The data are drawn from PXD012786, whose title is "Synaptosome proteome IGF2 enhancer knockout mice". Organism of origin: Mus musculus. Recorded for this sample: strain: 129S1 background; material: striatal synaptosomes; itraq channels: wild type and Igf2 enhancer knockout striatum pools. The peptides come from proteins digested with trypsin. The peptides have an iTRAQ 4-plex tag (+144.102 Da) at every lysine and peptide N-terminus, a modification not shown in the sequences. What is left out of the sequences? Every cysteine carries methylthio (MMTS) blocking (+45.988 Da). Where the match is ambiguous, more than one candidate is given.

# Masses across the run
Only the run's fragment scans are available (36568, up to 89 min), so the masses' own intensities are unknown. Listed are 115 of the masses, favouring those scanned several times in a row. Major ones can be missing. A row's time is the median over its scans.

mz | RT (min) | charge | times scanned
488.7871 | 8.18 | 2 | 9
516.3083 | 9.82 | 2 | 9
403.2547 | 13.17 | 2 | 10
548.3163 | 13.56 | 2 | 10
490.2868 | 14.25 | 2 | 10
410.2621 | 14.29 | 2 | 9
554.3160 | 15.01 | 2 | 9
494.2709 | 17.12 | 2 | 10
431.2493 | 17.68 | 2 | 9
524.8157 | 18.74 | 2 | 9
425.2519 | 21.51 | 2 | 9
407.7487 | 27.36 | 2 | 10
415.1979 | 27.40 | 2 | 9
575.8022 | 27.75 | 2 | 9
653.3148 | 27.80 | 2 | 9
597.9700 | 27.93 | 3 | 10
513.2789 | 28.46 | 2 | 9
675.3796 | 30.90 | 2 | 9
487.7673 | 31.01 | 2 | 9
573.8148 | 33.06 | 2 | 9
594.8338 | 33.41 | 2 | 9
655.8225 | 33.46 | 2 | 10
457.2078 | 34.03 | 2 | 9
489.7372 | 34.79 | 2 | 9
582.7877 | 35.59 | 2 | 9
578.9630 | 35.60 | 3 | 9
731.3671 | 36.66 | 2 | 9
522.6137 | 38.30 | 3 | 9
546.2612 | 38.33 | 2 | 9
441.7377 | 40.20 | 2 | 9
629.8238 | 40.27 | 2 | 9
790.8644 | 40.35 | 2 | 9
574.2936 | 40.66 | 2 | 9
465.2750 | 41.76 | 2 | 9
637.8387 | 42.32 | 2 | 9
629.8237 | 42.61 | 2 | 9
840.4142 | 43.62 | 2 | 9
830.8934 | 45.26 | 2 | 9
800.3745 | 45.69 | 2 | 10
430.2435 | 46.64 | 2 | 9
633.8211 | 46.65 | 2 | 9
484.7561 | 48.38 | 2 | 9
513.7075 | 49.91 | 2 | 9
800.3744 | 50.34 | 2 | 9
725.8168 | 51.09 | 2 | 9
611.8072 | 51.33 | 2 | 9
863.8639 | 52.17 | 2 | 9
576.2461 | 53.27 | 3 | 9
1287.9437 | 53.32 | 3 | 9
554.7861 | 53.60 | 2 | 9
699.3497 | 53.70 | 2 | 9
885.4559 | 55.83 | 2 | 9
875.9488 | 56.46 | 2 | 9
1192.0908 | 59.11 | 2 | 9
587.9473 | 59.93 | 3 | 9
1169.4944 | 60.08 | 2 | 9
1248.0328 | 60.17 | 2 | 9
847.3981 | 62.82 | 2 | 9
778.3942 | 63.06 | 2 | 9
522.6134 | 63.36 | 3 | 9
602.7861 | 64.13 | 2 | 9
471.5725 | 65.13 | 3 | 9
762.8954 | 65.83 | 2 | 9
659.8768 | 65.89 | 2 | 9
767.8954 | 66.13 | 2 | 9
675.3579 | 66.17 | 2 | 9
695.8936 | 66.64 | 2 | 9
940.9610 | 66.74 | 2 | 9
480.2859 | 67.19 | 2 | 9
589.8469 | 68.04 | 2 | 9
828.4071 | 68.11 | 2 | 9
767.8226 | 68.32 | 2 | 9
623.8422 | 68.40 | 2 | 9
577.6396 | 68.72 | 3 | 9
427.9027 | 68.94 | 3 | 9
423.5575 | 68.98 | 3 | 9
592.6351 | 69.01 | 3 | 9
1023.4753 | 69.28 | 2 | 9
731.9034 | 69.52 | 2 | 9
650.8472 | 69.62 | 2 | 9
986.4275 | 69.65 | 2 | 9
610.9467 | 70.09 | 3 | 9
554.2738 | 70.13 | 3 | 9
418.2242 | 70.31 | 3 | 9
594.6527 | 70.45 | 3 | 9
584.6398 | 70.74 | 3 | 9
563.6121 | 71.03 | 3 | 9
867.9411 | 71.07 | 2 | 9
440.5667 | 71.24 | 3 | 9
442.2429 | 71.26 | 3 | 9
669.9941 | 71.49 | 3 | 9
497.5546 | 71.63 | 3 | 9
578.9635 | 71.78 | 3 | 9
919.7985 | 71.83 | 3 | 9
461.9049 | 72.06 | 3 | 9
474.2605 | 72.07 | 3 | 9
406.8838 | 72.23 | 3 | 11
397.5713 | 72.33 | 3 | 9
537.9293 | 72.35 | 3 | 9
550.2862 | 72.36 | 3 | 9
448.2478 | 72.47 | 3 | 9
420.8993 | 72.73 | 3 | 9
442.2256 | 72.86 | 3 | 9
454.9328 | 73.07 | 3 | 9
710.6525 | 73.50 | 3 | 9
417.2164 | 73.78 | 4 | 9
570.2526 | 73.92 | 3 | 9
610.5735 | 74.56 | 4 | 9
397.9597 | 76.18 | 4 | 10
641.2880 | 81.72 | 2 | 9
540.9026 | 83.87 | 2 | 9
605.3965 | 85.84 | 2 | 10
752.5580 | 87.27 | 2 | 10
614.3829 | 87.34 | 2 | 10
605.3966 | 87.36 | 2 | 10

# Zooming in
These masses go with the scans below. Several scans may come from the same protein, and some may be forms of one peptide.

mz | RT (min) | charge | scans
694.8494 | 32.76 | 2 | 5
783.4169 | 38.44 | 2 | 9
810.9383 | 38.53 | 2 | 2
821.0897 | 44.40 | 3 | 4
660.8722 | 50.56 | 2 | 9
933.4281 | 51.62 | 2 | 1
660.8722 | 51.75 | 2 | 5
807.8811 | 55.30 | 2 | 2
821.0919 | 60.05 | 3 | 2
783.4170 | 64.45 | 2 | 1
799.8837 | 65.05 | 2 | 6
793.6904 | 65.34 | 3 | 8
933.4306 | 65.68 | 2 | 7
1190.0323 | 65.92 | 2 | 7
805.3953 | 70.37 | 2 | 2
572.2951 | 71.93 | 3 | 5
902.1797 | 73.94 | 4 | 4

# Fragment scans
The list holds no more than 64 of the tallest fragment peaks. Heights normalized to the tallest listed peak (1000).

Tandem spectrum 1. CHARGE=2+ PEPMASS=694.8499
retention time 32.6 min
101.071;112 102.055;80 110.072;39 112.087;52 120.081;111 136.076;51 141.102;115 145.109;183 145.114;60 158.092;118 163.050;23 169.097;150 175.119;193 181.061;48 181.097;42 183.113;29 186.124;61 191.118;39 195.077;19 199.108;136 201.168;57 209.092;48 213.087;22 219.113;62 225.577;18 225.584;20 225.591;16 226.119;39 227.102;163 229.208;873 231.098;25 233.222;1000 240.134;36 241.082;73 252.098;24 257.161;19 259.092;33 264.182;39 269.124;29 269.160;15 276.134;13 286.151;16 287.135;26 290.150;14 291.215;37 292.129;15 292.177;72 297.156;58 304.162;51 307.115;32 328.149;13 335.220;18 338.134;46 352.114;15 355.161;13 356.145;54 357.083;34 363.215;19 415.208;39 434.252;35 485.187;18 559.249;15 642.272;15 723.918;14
Best hit: FAAPAQPEEER, 90%
Peak identities:
| m/z | ion |
|---|---|
| 101.071 | immonium Q |
| 102.055 | immonium E |
| 112.087 | immonium R-NH3 |
| 120.081 | immonium F |
| 145.109 | tag ion |
| 158.092 | y1-NH3 |
| 175.119 | y1 |
| 264.182 | a1 |
| 286.151 | y2-H2O |
| 287.135 | y2-NH3 |
| 292.177 | b1 |
| 304.162 | y2 |
| 335.220 | a2 |
| 363.215 | b2 |
| 434.252 | b3 |
| 642.272 | y5-NH3 |

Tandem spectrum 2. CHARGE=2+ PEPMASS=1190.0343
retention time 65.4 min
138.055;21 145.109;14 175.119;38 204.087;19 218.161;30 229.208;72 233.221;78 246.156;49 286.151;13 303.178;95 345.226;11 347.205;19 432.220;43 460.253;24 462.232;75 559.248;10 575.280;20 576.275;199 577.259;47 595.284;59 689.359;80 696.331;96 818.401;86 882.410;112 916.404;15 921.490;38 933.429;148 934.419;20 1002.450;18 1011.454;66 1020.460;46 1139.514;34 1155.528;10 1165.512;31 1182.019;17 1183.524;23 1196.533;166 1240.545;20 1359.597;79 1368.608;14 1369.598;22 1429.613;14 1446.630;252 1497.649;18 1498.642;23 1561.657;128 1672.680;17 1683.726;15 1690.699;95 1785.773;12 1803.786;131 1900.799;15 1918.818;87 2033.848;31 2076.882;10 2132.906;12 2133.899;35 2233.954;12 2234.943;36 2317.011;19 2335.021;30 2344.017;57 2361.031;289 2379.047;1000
Best hit: TTNDLEDSYGQEWTYEQR, 99%
Peak identities:
| m/z | ion |
|---|---|
| 145.109 | tag ion |
| 175.119 | y1 |
| 218.161 | a1 |
| 246.156 | b1 |
| 286.151 | y2-NH3 |
| 303.178 | y2 |
| 347.205 | b2 |
| 432.220 | y3 |
| 559.248 | b4-NH3 |
| 576.275 | b4 |
| 595.284 | y4 |
| 689.359 | b5 |
| 696.331 | y5 |
| 818.401 | b6 |
| 882.410 | y6 |
| 916.404 | b7-NH3 |
| 933.429 | b7 |
| 1002.450 | b8-H2O |
| 1011.454 | y7 |
| 1020.460 | b8 |
| 1139.514 | y8 |
| 1155.528 | a9 |
| 1165.512 | b9-H2O |
| 1183.524 | b9 |
| 1196.533 | y9 |
| 1240.545 | b10 |
| 1359.597 | y10 |
| 1368.608 | b11 |
| 1429.613 | y11-NH3 |
| 1446.630 | y11 |
| 1497.649 | b12 |
| 1498.642 | b12 M+1 |
| 1561.657 | y12 |
| 1672.680 | y13-H2O |
| 1683.726 | b13 |
| 1690.699 | y13 |
| 1785.773 | y14-H2O |
| 1803.786 | y14 |
| 1900.799 | y15-H2O |
| 1918.818 | y15 |
| 2076.882 | b16 |
| 2133.899 | y17 |
| 2379.047 | prec |

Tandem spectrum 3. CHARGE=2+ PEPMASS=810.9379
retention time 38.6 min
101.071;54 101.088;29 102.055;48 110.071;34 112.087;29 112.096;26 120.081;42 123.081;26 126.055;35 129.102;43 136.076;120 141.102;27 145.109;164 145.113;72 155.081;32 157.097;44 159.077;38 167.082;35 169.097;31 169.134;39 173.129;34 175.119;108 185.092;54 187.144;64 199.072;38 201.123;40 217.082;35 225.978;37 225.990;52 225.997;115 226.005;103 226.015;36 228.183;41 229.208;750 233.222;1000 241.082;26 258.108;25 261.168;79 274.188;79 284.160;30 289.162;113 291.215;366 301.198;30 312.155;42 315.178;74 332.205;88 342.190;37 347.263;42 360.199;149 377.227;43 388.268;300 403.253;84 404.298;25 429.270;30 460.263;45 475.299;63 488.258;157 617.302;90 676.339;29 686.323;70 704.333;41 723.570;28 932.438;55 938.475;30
Best hit: GSAQESLDTISPK, 99%
Peak identities:
| m/z | ion |
|---|---|
| 101.071 | immonium Q |
| 102.055 | immonium E |
| 145.109 | tag ion |
| 261.168 | a2 |
| 274.188 | y1-NH3 |
| 289.162 | b2 |
| 291.215 | y1 |
| 332.205 | a3 |
| 342.190 | b3-H2O |
| 360.199 | b3 |
| 388.268 | y2 |
| 460.263 | a4 |
| 475.299 | y3 |
| 488.258 | b4 |
| 617.302 | b5 |
| 676.339 | a6 |
| 686.323 | b6-H2O |
| 704.333 | b6 |
| 932.438 | b8 |

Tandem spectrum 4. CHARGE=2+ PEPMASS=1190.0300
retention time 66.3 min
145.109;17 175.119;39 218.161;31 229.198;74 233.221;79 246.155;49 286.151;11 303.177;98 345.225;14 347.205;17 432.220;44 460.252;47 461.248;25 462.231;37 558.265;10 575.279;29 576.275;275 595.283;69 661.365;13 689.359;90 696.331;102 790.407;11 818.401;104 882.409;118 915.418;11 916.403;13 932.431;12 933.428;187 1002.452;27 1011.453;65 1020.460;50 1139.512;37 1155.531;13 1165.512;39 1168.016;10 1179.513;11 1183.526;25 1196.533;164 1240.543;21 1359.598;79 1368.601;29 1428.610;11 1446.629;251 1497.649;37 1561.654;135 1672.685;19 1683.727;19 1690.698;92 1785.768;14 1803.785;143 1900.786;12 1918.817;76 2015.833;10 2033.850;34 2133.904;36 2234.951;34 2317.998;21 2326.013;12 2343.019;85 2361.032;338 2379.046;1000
Same precursor as scan 2. Recurring here: scan 2's y9, y10, y11, y12, y13, y14, y15 and y17.
Best hit: TTNDLEDSYGQEWTYEQR, 99%
Peak identities:
| m/z | ion |
|---|---|
| 145.109 | tag ion |
| 175.119 | y1 |
| 218.161 | a1 |
| 246.155 | b1 |
| 286.151 | y2-NH3 |
| 303.177 | y2 |
| 347.205 | b2 |
| 432.220 | y3 |
| 461.248 | b3 |
| 558.265 | b4-H2O |
| 576.275 | b4 |
| 595.283 | y4 |
| 661.365 | a5 |
| 689.359 | b5 |
| 696.331 | y5 |
| 790.407 | a6 |
| 818.401 | b6 |
| 882.409 | y6 |
| 915.418 | b7-H2O |
| 916.403 | b7-NH3 |
| 933.428 | b7 |
| 1002.452 | b8-H2O |
| 1011.453 | y7 |
| 1020.460 | b8 |
| 1139.512 | y8 |
| 1155.531 | a9 |
| 1165.512 | b9-H2O |
| 1179.513 | y9-NH3 |
| 1183.526 | b9 |
| 1196.533 | y9 |
| 1240.543 | b10 |
| 1359.598 | y10 |
| 1368.601 | b11 |
| 1428.610 | y11-H2O |
| 1446.629 | y11 |
| 1497.649 | b12 |
| 1561.654 | y12 |
| 1672.685 | y13-H2O |
| 1683.727 | b13 |
| 1690.698 | y13 |
| 1785.768 | y14-H2O |
| 1803.785 | y14 |
| 1900.786 | y15-H2O |
| 1918.817 | y15 |
| 2015.833 | y16-NH3 |
| 2133.904 | y17 |
| 2379.046 | prec |

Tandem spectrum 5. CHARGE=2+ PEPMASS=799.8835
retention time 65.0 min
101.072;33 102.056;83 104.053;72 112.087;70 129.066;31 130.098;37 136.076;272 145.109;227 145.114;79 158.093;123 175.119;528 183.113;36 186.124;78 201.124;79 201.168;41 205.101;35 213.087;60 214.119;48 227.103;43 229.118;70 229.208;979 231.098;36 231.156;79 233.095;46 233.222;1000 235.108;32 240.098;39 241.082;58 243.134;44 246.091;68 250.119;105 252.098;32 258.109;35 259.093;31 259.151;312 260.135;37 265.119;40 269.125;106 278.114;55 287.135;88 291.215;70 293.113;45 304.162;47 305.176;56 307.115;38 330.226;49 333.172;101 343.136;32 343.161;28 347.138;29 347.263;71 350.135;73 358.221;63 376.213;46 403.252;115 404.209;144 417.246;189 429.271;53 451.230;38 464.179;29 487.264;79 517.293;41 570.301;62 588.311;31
Best hit: NVETMNYADIER, 99%
Peak identities:
| m/z | ion |
|---|---|
| 102.056 | immonium E |
| 104.053 | immonium M |
| 112.087 | immonium R-NH3 |
| 136.076 | immonium Y |
| 145.109 | tag ion |
| 158.093 | y1-NH3 |
| 175.119 | y1 |
| 231.156 | a1 |
| 259.151 | b1 |
| 287.135 | y2-NH3 |
| 304.162 | y2 |
| 330.226 | a2 |
| 347.138 | int. TMN |
| 350.135 | int. YAD |
| 358.221 | b2 |
| 417.246 | y3 |
| 464.179 | int. NYAD |
| 487.264 | b3 |
| 570.301 | b4-H2O |
| 588.311 | b4 |

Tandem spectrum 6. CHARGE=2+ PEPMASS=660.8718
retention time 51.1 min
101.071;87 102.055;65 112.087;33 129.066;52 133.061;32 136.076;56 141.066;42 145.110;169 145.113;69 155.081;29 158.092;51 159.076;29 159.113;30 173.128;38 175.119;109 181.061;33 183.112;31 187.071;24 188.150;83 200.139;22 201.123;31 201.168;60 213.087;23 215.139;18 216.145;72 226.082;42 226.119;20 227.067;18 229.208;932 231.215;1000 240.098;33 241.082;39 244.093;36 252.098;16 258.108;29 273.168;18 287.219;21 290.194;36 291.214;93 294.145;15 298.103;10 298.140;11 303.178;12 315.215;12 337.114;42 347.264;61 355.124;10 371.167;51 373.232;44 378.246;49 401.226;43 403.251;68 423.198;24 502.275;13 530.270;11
Best hit: AGQENISVSK, 90%
Peak identities:
| m/z | ion |
|---|---|
| 101.071 | immonium Q |
| 102.055 | immonium E |
| 145.110 | tag ion |
| 188.150 | a1 |
| 216.145 | b1 |
| 273.168 | b2 |
| 291.214 | y1 |
| 373.232 | a3 |
| 378.246 | y2 |
| 401.226 | b3 |
| 502.275 | a4 |
| 530.270 | b4 |

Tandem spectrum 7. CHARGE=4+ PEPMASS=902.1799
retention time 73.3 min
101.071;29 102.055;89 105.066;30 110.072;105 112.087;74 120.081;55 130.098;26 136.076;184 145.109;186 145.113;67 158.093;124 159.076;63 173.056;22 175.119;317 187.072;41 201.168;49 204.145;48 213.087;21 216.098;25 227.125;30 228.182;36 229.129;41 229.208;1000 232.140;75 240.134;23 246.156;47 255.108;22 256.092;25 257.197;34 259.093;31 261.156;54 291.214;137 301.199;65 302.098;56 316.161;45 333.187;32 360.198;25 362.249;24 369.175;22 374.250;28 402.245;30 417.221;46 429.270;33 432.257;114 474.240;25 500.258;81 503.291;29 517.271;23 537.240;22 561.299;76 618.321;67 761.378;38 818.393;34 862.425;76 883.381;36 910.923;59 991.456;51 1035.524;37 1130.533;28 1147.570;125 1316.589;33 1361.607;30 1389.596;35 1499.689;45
Best hit: SQGTYSDTKENGIN[+0.9840]GELTSADRETAEEVSAR isolated at M+1, 55%; or SQGTYSDTKEN[+0.9840]GINGELTSADRETAEEVSAR isolated at M+1, 30%
Peak identities under the best match:
| m/z | ion |
|---|---|
| 101.071 | immonium Q |
| 102.055 | immonium E |
| 112.087 | immonium R-NH3 |
| 136.076 | immonium Y |
| 145.109 | tag ion |
| 158.093 | y1-NH3 |
| 175.119 | y1 |
| 204.145 | a1 |
| 229.129 | y2-NH3 |
| 232.140 | b1 |
| 246.156 | y2 |
| 302.098 | int. N[+0.9840]GE |
| 316.161 | y3-NH3 |
| 333.187 | y3 |
| 360.198 | b2 |
| 417.221 | b3 |
| 432.257 | y4 |
| 500.258 | b4-H2O |
| 503.291 | int. TKE |
| 561.299 | y5 |
| 618.321 | int. DTKE |
| 761.378 | y7 |
| 862.425 | y8 |
| 883.381 | b7 |
| 910.923 | y17++ |
| 1130.533 | y10-NH3 |
| 1147.570 | y10 |

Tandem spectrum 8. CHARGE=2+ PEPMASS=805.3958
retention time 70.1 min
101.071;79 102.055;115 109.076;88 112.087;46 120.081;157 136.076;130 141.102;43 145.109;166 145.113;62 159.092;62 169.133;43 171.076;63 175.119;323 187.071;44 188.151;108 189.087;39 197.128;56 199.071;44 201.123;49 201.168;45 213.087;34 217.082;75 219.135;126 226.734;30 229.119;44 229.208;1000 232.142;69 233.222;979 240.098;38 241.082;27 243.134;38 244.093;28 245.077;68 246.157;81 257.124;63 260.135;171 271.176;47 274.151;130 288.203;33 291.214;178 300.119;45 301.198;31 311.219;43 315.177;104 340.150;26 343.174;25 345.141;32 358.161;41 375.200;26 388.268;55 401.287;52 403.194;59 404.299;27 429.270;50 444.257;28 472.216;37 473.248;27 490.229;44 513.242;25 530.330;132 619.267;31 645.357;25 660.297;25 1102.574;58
Best hit: DM[+15.9949]TSEQLDEILR, 90%
Peak identities:
| m/z | ion |
|---|---|
| 101.071 | immonium Q |
| 102.055 | immonium E |
| 112.087 | immonium R-NH3 |
| 145.109 | tag ion |
| 175.119 | y1 |
| 232.142 | a1 |
| 260.135 | b1 |
| 271.176 | y2-NH3 |
| 288.203 | y2 |
| 343.174 | b2-CH4SO |
| 401.287 | y3 |
| 530.330 | y4 |
| 645.357 | y5 |
| 660.297 | b5-CH4SO |
| 1102.574 | y9 |

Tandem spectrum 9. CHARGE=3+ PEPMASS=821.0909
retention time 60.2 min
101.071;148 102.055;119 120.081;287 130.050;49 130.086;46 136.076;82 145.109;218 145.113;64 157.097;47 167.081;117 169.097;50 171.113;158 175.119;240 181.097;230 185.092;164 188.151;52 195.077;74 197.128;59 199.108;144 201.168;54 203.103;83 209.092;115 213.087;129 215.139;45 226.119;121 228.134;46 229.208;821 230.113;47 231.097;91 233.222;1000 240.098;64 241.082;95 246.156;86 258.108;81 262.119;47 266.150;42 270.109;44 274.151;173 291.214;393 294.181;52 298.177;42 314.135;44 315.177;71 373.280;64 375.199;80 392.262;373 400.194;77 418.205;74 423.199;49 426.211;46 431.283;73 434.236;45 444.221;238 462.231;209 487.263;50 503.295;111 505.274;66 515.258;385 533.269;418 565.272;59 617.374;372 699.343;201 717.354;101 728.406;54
Best hit: ETSAPSVQEPTLTETEPQTK, 90%
Peak identities:
| m/z | ion |
|---|---|
| 101.071 | immonium Q |
| 102.055 | immonium E |
| 145.109 | tag ion |
| 246.156 | a1 |
| 274.151 | b1 |
| 291.214 | y1 |
| 375.199 | b2 |
| 392.262 | y2 |
| 434.236 | a3 |
| 444.221 | b3-H2O |
| 462.231 | b3 |
| 503.295 | y3-NH3 |
| 505.274 | a4 |
| 515.258 | b4-H2O |
| 533.269 | b4 |
| 617.374 | y4 |
| 699.343 | b6-H2O |
| 717.354 | b6 |
| 728.406 | y5-H2O |

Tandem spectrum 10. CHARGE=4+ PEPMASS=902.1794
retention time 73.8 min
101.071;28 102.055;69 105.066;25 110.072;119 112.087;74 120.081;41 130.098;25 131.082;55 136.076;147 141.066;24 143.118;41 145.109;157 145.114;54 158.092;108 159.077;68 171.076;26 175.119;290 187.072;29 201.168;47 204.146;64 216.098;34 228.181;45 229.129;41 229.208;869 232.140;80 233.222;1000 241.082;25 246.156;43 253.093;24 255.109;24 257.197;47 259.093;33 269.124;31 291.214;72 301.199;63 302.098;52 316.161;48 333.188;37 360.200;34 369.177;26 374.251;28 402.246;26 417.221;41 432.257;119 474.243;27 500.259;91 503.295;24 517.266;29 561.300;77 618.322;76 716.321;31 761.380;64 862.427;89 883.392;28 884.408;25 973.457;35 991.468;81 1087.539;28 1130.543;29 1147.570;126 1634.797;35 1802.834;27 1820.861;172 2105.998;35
Best hit: SQGTYSDTKENGIN[+0.9840]GELTSADRETAEEVSAR isolated at M+1, 80%; or SQGTYSDTKEN[+0.9840]GINGELTSADRETAEEVSAR isolated at M+1, 10%
Peak identities under the best match:
| m/z | ion |
|---|---|
| 101.071 | immonium Q |
| 102.055 | immonium E |
| 112.087 | immonium R-NH3 |
| 136.076 | immonium Y |
| 145.109 | tag ion |
| 158.092 | y1-NH3 |
| 175.119 | y1 |
| 204.146 | a1 |
| 229.129 | y2-NH3 |
| 232.140 | b1 |
| 246.156 | y2 |
| 302.098 | int. N[+0.9840]GE |
| 316.161 | y3-NH3 |
| 333.188 | y3 |
| 360.200 | b2 |
| 417.221 | b3 |
| 432.257 | y4 |
| 500.259 | b4-H2O |
| 503.295 | int. TKE |
| 561.300 | y5 |
| 618.322 | int. DTKE |
| 761.380 | y7 |
| 862.427 | y8 |
| 883.392 | b7 |
| 973.457 | y9-H2O |
| 991.468 | y9 |
| 1130.543 | y10-NH3 |
| 1147.570 | y10 |
| 1634.797 | y15 |
| 1820.861 | y17 |
| 2105.998 | y20 |

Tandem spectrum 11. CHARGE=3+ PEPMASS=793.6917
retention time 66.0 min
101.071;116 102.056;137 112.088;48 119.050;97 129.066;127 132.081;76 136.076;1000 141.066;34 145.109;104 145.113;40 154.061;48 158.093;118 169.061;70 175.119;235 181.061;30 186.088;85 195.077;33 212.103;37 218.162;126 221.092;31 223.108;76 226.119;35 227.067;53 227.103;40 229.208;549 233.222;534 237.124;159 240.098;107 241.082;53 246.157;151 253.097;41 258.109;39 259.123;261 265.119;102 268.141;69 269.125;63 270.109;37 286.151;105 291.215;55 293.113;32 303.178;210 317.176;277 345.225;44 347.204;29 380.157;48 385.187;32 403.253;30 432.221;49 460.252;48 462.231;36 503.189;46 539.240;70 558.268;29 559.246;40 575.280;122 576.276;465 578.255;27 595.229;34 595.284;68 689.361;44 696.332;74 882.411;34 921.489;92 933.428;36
The same neutral mass as scan 2, at another charge. Recurring here: scan 2's b5, b7, y1, y2, y3, y4, y5 and y6.
Best hit: TTNDLEDSYGQEWTYEQR, 99%
Peak identities:
| m/z | ion |
|---|---|
| 101.071 | immonium Q |
| 102.056 | immonium E |
| 112.088 | immonium R-NH3 |
| 136.076 | immonium Y |
| 145.109 | tag ion |
| 158.093 | y1-NH3 |
| 175.119 | y1 |
| 218.162 | a1 |
| 246.157 | b1 |
| 286.151 | y2-NH3 |
| 303.178 | y2 |
| 347.204 | b2 |
| 432.221 | y3 |
| 558.268 | b4-H2O |
| 559.246 | b4-NH3 |
| 576.276 | b4 |
| 578.255 | y4-NH3 |
| 595.284 | y4 |
| 689.361 | b5 |
| 696.332 | y5 |
| 882.411 | y6 |
| 933.428 | b7 |

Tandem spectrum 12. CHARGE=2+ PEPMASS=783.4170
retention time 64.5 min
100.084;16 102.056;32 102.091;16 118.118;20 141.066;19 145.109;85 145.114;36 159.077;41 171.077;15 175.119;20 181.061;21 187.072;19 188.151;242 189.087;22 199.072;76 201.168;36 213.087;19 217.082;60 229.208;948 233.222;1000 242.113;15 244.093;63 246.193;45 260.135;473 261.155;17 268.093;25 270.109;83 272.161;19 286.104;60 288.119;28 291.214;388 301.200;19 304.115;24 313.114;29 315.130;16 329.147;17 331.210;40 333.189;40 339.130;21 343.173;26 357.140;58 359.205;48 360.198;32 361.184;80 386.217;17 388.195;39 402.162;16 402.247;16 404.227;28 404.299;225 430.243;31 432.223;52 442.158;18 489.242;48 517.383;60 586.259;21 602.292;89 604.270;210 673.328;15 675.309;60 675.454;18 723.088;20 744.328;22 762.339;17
Best hit: DTAGDASESALLK, 99%
Peak identities:
| m/z | ion |
|---|---|
| 102.056 | immonium E |
| 145.109 | tag ion |
| 244.093 | int. AGD |
| 260.135 | b1 |
| 270.109 | int. ASE-H2O |
| 272.161 | int. SAL |
| 286.104 | int. SES-H2O |
| 288.119 | int. ASE |
| 291.214 | y1 |
| 304.115 | int. SES |
| 315.130 | int. AGDA |
| 333.189 | a2 |
| 343.173 | b2-H2O |
| 361.184 | b2 |
| 404.227 | a3 |
| 404.299 | y2 |
| 432.223 | b3 |
| 489.242 | b4 |
| 517.383 | y3 |
| 586.259 | b5-H2O |
| 604.270 | b5 |
| 675.309 | b6 |
| 675.454 | y5 |
| 744.328 | b7-H2O |
| 762.339 | b7 |

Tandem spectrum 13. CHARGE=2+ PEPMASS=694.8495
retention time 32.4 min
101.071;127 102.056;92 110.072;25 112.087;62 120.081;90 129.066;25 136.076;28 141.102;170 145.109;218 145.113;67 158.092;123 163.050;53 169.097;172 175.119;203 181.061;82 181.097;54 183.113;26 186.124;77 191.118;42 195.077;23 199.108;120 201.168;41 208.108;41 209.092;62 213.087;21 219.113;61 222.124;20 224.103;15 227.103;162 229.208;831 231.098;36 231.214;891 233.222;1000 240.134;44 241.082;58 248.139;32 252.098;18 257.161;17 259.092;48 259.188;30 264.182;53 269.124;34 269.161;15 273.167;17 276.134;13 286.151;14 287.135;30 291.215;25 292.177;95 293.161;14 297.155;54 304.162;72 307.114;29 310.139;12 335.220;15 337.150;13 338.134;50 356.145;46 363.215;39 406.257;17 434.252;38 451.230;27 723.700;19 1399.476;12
The same precursor as scan 1 and at about the same time. Shared peaks include that scan's b1, b2, b3, y1 and y2.
Best hit: FAAPAQPEEER, 90%
Peak identities:
| m/z | ion |
|---|---|
| 101.071 | immonium Q |
| 102.056 | immonium E |
| 112.087 | immonium R-NH3 |
| 120.081 | immonium F |
| 145.109 | tag ion |
| 158.092 | y1-NH3 |
| 175.119 | y1 |
| 264.182 | a1 |
| 286.151 | y2-H2O |
| 287.135 | y2-NH3 |
| 292.177 | b1 |
| 304.162 | y2 |
| 335.220 | a2 |
| 363.215 | b2 |
| 406.257 | a3 |
| 434.252 | b3 |

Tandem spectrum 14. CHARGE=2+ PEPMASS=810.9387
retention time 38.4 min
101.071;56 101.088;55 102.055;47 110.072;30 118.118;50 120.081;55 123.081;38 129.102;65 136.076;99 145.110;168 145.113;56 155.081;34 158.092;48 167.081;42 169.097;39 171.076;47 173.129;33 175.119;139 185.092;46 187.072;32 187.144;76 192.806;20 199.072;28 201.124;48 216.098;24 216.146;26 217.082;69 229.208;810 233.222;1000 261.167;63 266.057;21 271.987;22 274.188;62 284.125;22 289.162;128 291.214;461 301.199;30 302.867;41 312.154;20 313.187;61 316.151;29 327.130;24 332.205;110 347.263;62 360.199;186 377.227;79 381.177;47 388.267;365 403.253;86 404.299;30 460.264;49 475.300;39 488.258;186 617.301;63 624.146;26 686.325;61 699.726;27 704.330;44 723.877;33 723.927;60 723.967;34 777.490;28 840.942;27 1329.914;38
The same precursor as scan 3 and at about the same time. Shared peaks include scan 3's b2, b3, b4, b5, b6, y1, y2 and y3.
Best hit: GSAQESLDTISPK, 99%
Peak identities:
| m/z | ion |
|---|---|
| 101.071 | immonium Q |
| 102.055 | immonium E |
| 145.110 | tag ion |
| 261.167 | a2 |
| 274.188 | y1-NH3 |
| 289.162 | b2 |
| 291.214 | y1 |
| 316.151 | int. SLD |
| 332.205 | a3 |
| 360.199 | b3 |
| 388.267 | y2 |
| 460.264 | a4 |
| 475.300 | y3 |
| 488.258 | b4 |
| 617.301 | b5 |
| 686.325 | b6-H2O |
| 704.330 | b6 |

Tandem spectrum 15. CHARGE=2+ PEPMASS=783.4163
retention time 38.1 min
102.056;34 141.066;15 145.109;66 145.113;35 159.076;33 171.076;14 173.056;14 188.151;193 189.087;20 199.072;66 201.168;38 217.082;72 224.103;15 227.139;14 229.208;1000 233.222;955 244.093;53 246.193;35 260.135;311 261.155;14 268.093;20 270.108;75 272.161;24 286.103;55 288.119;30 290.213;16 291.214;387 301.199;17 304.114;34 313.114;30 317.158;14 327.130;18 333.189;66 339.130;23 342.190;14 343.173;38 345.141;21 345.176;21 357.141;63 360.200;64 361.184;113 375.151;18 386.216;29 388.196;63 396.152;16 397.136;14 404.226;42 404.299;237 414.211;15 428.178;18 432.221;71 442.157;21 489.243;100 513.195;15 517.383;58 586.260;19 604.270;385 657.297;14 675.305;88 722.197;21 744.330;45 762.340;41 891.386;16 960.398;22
Same precursor as scan 12, but 26 min earlier. Shared peaks include scan 12's b3, b4, b5, b6, b7, y1, y2 and y3.
Best hit: DTAGDASESALLK, 99%
Peak identities:
| m/z | ion |
|---|---|
| 102.056 | immonium E |
| 145.109 | tag ion |
| 244.093 | int. AGD |
| 260.135 | b1 |
| 270.108 | int. ASE-H2O |
| 272.161 | int. SAL |
| 286.103 | int. SES-H2O |
| 288.119 | int. ASE |
| 291.214 | y1 |
| 304.114 | int. SES |
| 333.189 | a2 |
| 343.173 | b2-H2O |
| 345.141 | int. TAGD |
| 361.184 | b2 |
| 375.151 | int. ASES |
| 404.226 | a3 |
| 404.299 | y2 |
| 414.211 | b3-H2O |
| 432.221 | b3 |
| 489.243 | b4 |
| 517.383 | y3 |
| 586.260 | b5-H2O |
| 604.270 | b5 |
| 657.297 | b6-H2O |
| 675.305 | b6 |
| 744.330 | b7-H2O |
| 762.340 | b7 |
| 891.386 | b8 |
| 960.398 | b9-H2O |

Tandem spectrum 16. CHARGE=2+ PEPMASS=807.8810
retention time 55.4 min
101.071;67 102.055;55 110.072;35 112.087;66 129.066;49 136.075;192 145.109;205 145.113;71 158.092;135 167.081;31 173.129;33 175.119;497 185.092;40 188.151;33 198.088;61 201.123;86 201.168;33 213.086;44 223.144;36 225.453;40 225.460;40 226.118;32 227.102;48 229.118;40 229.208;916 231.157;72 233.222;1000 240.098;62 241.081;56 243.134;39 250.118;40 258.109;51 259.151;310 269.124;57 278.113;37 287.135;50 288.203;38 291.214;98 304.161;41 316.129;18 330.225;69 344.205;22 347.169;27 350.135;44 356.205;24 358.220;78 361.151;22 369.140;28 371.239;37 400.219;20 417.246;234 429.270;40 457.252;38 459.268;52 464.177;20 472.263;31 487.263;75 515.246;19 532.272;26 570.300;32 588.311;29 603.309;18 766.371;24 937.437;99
Against scan 5, this peptide measures about 15.99 Da heavier. Recurring here: scan 5's b1, b2, b3, b4, y1, y2 and y3.
Best hit: NVETM[+15.9949]NYADIER, 99%
Peak identities:
| m/z | ion |
|---|---|
| 102.055 | immonium E |
| 112.087 | immonium R-NH3 |
| 136.075 | immonium Y |
| 145.109 | tag ion |
| 158.092 | y1-NH3 |
| 175.119 | y1 |
| 231.157 | a1 |
| 259.151 | b1 |
| 287.135 | y2-NH3 |
| 304.161 | y2 |
| 330.225 | a2 |
| 350.135 | int. YAD |
| 358.220 | b2 |
| 400.219 | y3-NH3 |
| 417.246 | y3 |
| 459.268 | a3 |
| 464.177 | int. NYAD |
| 487.263 | b3 |
| 515.246 | y4-NH3 |
| 532.272 | y4 |
| 570.300 | b4-H2O |
| 588.311 | b4 |
| 603.309 | y5 |
| 766.371 | y6 |

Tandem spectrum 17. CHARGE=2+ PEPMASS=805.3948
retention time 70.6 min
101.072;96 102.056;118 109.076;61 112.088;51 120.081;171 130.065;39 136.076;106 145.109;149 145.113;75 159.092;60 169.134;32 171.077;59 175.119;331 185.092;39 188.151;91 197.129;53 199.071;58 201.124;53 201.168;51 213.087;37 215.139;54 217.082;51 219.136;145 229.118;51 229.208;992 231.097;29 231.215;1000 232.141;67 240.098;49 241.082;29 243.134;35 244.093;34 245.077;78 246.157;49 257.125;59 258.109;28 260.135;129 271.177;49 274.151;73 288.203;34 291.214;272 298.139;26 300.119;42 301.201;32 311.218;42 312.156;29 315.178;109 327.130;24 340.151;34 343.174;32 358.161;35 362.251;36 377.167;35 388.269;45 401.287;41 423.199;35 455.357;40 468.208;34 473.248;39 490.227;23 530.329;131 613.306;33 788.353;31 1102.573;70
The same precursor as scan 8 and at about the same time. Shared peaks include that scan's b1, y1, y2, y3, y4 and y9.
Best hit: DM[+15.9949]TSEQLDEILR, 90%
Peak identities:
| m/z | ion |
|---|---|
| 101.072 | immonium Q |
| 102.056 | immonium E |
| 112.088 | immonium R-NH3 |
| 145.109 | tag ion |
| 175.119 | y1 |
| 232.141 | a1 |
| 260.135 | b1 |
| 271.177 | y2-NH3 |
| 288.203 | y2 |
| 343.174 | b2-CH4SO |
| 401.287 | y3 |
| 530.329 | y4 |
| 788.353 | b6-CH4SO |
| 1102.573 | y9 |

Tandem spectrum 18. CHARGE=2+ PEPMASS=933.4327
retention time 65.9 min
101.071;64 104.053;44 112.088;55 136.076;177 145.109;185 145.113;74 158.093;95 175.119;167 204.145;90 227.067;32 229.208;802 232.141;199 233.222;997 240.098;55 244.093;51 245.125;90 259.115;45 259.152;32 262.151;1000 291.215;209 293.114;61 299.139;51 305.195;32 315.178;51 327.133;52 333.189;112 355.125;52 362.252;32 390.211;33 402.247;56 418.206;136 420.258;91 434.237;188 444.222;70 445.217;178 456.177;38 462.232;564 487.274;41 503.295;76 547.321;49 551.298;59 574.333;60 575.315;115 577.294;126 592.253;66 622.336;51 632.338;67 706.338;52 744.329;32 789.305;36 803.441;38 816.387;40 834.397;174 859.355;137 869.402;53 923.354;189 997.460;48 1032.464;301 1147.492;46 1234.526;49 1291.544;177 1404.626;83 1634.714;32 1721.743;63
Best hit: STELGSDYYELSDSR, 99%
Peak identities:
| m/z | ion |
|---|---|
| 112.088 | immonium R-NH3 |
| 136.076 | immonium Y |
| 145.109 | tag ion |
| 158.093 | y1-NH3 |
| 175.119 | y1 |
| 204.145 | a1 |
| 232.141 | b1 |
| 245.125 | y2-NH3 |
| 262.151 | y2 |
| 293.114 | int. YE |
| 299.139 | int. YY-CO |
| 305.195 | a2 |
| 315.178 | b2-H2O |
| 327.133 | int. YY |
| 333.189 | b2 |
| 434.237 | a3 |
| 444.222 | b3-H2O |
| 456.177 | int. YYE |
| 462.232 | b3 |
| 547.321 | a4 |
| 575.315 | b4 |
| 577.294 | y5 |
| 632.338 | b5 |
| 706.338 | y6 |
| 816.387 | b7-H2O |
| 834.397 | b7 |
| 869.402 | y7 |
| 997.460 | b8 |
| 1032.464 | y8 |
| 1147.492 | y9 |
| 1234.526 | y10 |
| 1291.544 | y11 |
| 1404.626 | y12 |
| 1634.714 | y14 |

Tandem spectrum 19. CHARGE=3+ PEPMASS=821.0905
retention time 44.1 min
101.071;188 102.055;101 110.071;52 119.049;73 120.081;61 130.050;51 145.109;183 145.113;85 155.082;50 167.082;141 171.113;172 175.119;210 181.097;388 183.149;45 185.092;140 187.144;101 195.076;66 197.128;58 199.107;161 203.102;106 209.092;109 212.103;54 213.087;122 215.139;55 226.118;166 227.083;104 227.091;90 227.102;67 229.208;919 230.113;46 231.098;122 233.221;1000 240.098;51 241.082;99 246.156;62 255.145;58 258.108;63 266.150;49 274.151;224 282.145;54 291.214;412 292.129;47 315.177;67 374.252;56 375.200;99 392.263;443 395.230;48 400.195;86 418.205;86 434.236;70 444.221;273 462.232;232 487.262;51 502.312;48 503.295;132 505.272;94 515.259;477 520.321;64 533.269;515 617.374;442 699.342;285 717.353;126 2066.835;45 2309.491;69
The same precursor as scan 9, but 16 min earlier. Shared peaks include scan 9's b1, b2, b3, b4, b6, y1, y2 and y4.
Best hit: ETSAPSVQEPTLTETEPQTK, 90%
Peak identities:
| m/z | ion |
|---|---|
| 101.071 | immonium Q |
| 102.055 | immonium E |
| 145.109 | tag ion |
| 246.156 | a1 |
| 274.151 | b1 |
| 291.214 | y1 |
| 374.252 | y2-H2O |
| 375.200 | b2 |
| 392.263 | y2 |
| 434.236 | a3 |
| 444.221 | b3-H2O |
| 462.232 | b3 |
| 502.312 | y3-H2O |
| 503.295 | y3-NH3 |
| 505.272 | a4 |
| 515.259 | b4-H2O |
| 520.321 | y3 |
| 533.269 | b4 |
| 617.374 | y4 |
| 699.342 | b6-H2O |
| 717.353 | b6 |

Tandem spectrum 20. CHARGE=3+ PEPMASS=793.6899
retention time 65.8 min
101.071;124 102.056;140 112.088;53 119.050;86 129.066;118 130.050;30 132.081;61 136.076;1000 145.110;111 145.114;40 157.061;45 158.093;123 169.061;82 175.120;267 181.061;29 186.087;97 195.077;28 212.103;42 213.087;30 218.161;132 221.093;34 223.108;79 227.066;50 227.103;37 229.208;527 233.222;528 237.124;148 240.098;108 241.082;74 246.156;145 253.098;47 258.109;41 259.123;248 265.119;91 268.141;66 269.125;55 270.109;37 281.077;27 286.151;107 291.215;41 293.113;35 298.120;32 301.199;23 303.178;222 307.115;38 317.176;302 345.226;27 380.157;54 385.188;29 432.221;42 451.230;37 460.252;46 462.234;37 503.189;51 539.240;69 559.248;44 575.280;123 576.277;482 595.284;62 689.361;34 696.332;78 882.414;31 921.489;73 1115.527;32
The same neutral mass as scan 4, at another charge and at about the same time. Shared peaks include that scan's b4, b5, y1, y2, y3, y4, y5 and y6.
Best hit: TTNDLEDSYGQEWTYEQR, 99%
Peak identities:
| m/z | ion |
|---|---|
| 101.071 | immonium Q |
| 102.056 | immonium E |
| 112.088 | immonium R-NH3 |
| 136.076 | immonium Y |
| 145.110 | tag ion |
| 158.093 | y1-NH3 |
| 175.120 | y1 |
| 218.161 | a1 |
| 246.156 | b1 |
| 286.151 | y2-NH3 |
| 303.178 | y2 |
| 432.221 | y3 |
| 559.248 | b4-NH3 |
| 576.277 | b4 |
| 595.284 | y4 |
| 689.361 | b5 |
| 696.332 | y5 |
| 882.414 | y6 |

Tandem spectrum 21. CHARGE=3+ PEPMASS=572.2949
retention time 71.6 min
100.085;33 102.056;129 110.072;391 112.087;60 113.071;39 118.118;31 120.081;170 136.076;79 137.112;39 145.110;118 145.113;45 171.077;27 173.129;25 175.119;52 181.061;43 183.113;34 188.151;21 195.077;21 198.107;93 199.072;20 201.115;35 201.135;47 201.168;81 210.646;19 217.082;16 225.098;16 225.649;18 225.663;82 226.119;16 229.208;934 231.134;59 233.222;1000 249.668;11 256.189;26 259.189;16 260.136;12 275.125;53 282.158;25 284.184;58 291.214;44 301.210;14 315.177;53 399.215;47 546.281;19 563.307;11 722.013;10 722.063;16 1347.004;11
Best hit: unidentified

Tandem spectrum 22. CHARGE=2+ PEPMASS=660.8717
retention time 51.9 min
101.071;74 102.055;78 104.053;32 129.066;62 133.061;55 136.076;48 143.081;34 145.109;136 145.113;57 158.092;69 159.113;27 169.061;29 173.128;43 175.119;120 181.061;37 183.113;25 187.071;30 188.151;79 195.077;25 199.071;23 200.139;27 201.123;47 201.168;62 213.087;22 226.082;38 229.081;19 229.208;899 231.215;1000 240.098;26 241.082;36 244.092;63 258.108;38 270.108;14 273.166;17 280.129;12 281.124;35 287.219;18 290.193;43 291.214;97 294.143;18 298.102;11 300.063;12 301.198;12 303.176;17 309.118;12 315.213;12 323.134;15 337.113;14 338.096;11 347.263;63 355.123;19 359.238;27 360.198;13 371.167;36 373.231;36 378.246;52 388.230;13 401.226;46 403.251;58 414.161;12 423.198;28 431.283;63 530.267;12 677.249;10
The same precursor as scan 6. The peaks in common include that scan's b2, b3, b4, y1 and y2.
Best hit: AGQENISVSK, 90%
Peak identities:
| m/z | ion |
|---|---|
| 101.071 | immonium Q |
| 102.055 | immonium E |
| 145.109 | tag ion |
| 188.151 | a1 |
| 273.166 | b2 |
| 291.214 | y1 |
| 373.231 | a3 |
| 378.246 | y2 |
| 401.226 | b3 |
| 530.267 | b4 |

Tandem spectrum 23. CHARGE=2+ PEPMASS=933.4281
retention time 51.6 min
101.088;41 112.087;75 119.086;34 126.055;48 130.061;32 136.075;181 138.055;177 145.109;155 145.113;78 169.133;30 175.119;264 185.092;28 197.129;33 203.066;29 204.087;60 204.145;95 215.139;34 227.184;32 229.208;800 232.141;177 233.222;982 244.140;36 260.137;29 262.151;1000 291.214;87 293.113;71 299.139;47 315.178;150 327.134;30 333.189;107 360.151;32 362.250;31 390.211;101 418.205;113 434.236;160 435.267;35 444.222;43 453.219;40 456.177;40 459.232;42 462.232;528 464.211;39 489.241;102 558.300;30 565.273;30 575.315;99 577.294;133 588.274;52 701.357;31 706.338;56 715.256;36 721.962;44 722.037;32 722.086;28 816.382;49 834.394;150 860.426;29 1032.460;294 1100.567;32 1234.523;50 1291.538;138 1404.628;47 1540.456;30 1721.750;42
Same precursor as scan 18, but 14 min earlier. Shared peaks include scan 18's y1, y2, y5, y6, y8, y10, y11 and y12.
Best hit: STELGSDYYELSDSR, 99%
Peak identities:
| m/z | ion |
|---|---|
| 112.087 | immonium R-NH3 |
| 136.075 | immonium Y |
| 145.109 | tag ion |
| 175.119 | y1 |
| 203.066 | int. SD |
| 204.145 | a1 |
| 232.141 | b1 |
| 244.140 | y2-H2O |
| 262.151 | y2 |
| 293.113 | int. YE |
| 299.139 | int. YY-CO |
| 315.178 | b2-H2O |
| 327.134 | int. YY |
| 333.189 | b2 |
| 360.151 | y3-NH3 |
| 434.236 | a3 |
| 444.222 | b3-H2O |
| 456.177 | int. YYE |
| 462.232 | b3 |
| 464.211 | y4 |
| 575.315 | b4 |
| 577.294 | y5 |
| 701.357 | b6-H2O |
| 706.338 | y6 |
| 816.382 | b7-H2O |
| 834.394 | b7 |
| 1032.460 | y8 |
| 1234.523 | y10 |
| 1291.538 | y11 |
| 1404.628 | y12 |

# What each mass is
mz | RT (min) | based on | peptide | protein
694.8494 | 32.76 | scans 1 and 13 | FAAPAQPEEER | Map2
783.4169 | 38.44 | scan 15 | DTAGDASESALLK | Atp1a2
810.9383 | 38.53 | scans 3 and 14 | GSAQESLDTISPK | Map2
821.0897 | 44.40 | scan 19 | ETSAPSVQEPTLTETEPQTK | Map2
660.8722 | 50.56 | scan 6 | AGQENISVSK | Atp1a2
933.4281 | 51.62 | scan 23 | STELGSDYYELSDSR | Map2
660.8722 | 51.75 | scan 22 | AGQENISVSK | Atp1a2
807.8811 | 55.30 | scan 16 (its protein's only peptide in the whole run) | NVETM[+15.9949]NYADIER | Dlst (rests on one peptide)
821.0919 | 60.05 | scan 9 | ETSAPSVQEPTLTETEPQTK | Map2
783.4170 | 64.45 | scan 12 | DTAGDASESALLK | Atp1a2
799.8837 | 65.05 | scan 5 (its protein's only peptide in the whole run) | NVETMNYADIER | Dlst (rests on one peptide)
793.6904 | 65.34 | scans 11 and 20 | TTNDLEDSYGQEWTYEQR | Atp1a2
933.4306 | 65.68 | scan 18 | STELGSDYYELSDSR | Map2
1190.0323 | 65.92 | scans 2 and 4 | TTNDLEDSYGQEWTYEQR | Atp1a2
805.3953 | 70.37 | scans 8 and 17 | DM[+15.9949]TSEQLDEILR | Atp1a2
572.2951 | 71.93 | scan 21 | not assigned | -
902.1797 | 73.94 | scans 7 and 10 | SQGTYSDTKENGIN[+0.9840]GELTSADRETAEEVSAR isolated at M+1 (uncertain) | Map2

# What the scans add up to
- Scans 1, 3, 7, 9, 10, 13, 14, 18, 19 and 23: 5 peptides of Microtubule-associated protein 2 (Map2, P20357). These scans cover residues 63-93, 420-439, 583-610 and 1317-1327 of its 1828 residues.
- Scans 2, 4, 6, 8, 11, 12, 15, 17, 20 and 22: 4 peptides of Sodium/potassium-transporting ATPase subunit alpha-2 (Atp1a2, Q6PIE5). These scans cover residues 433-442, 444-456, 669-680 and 891-908 of its 1020 residues.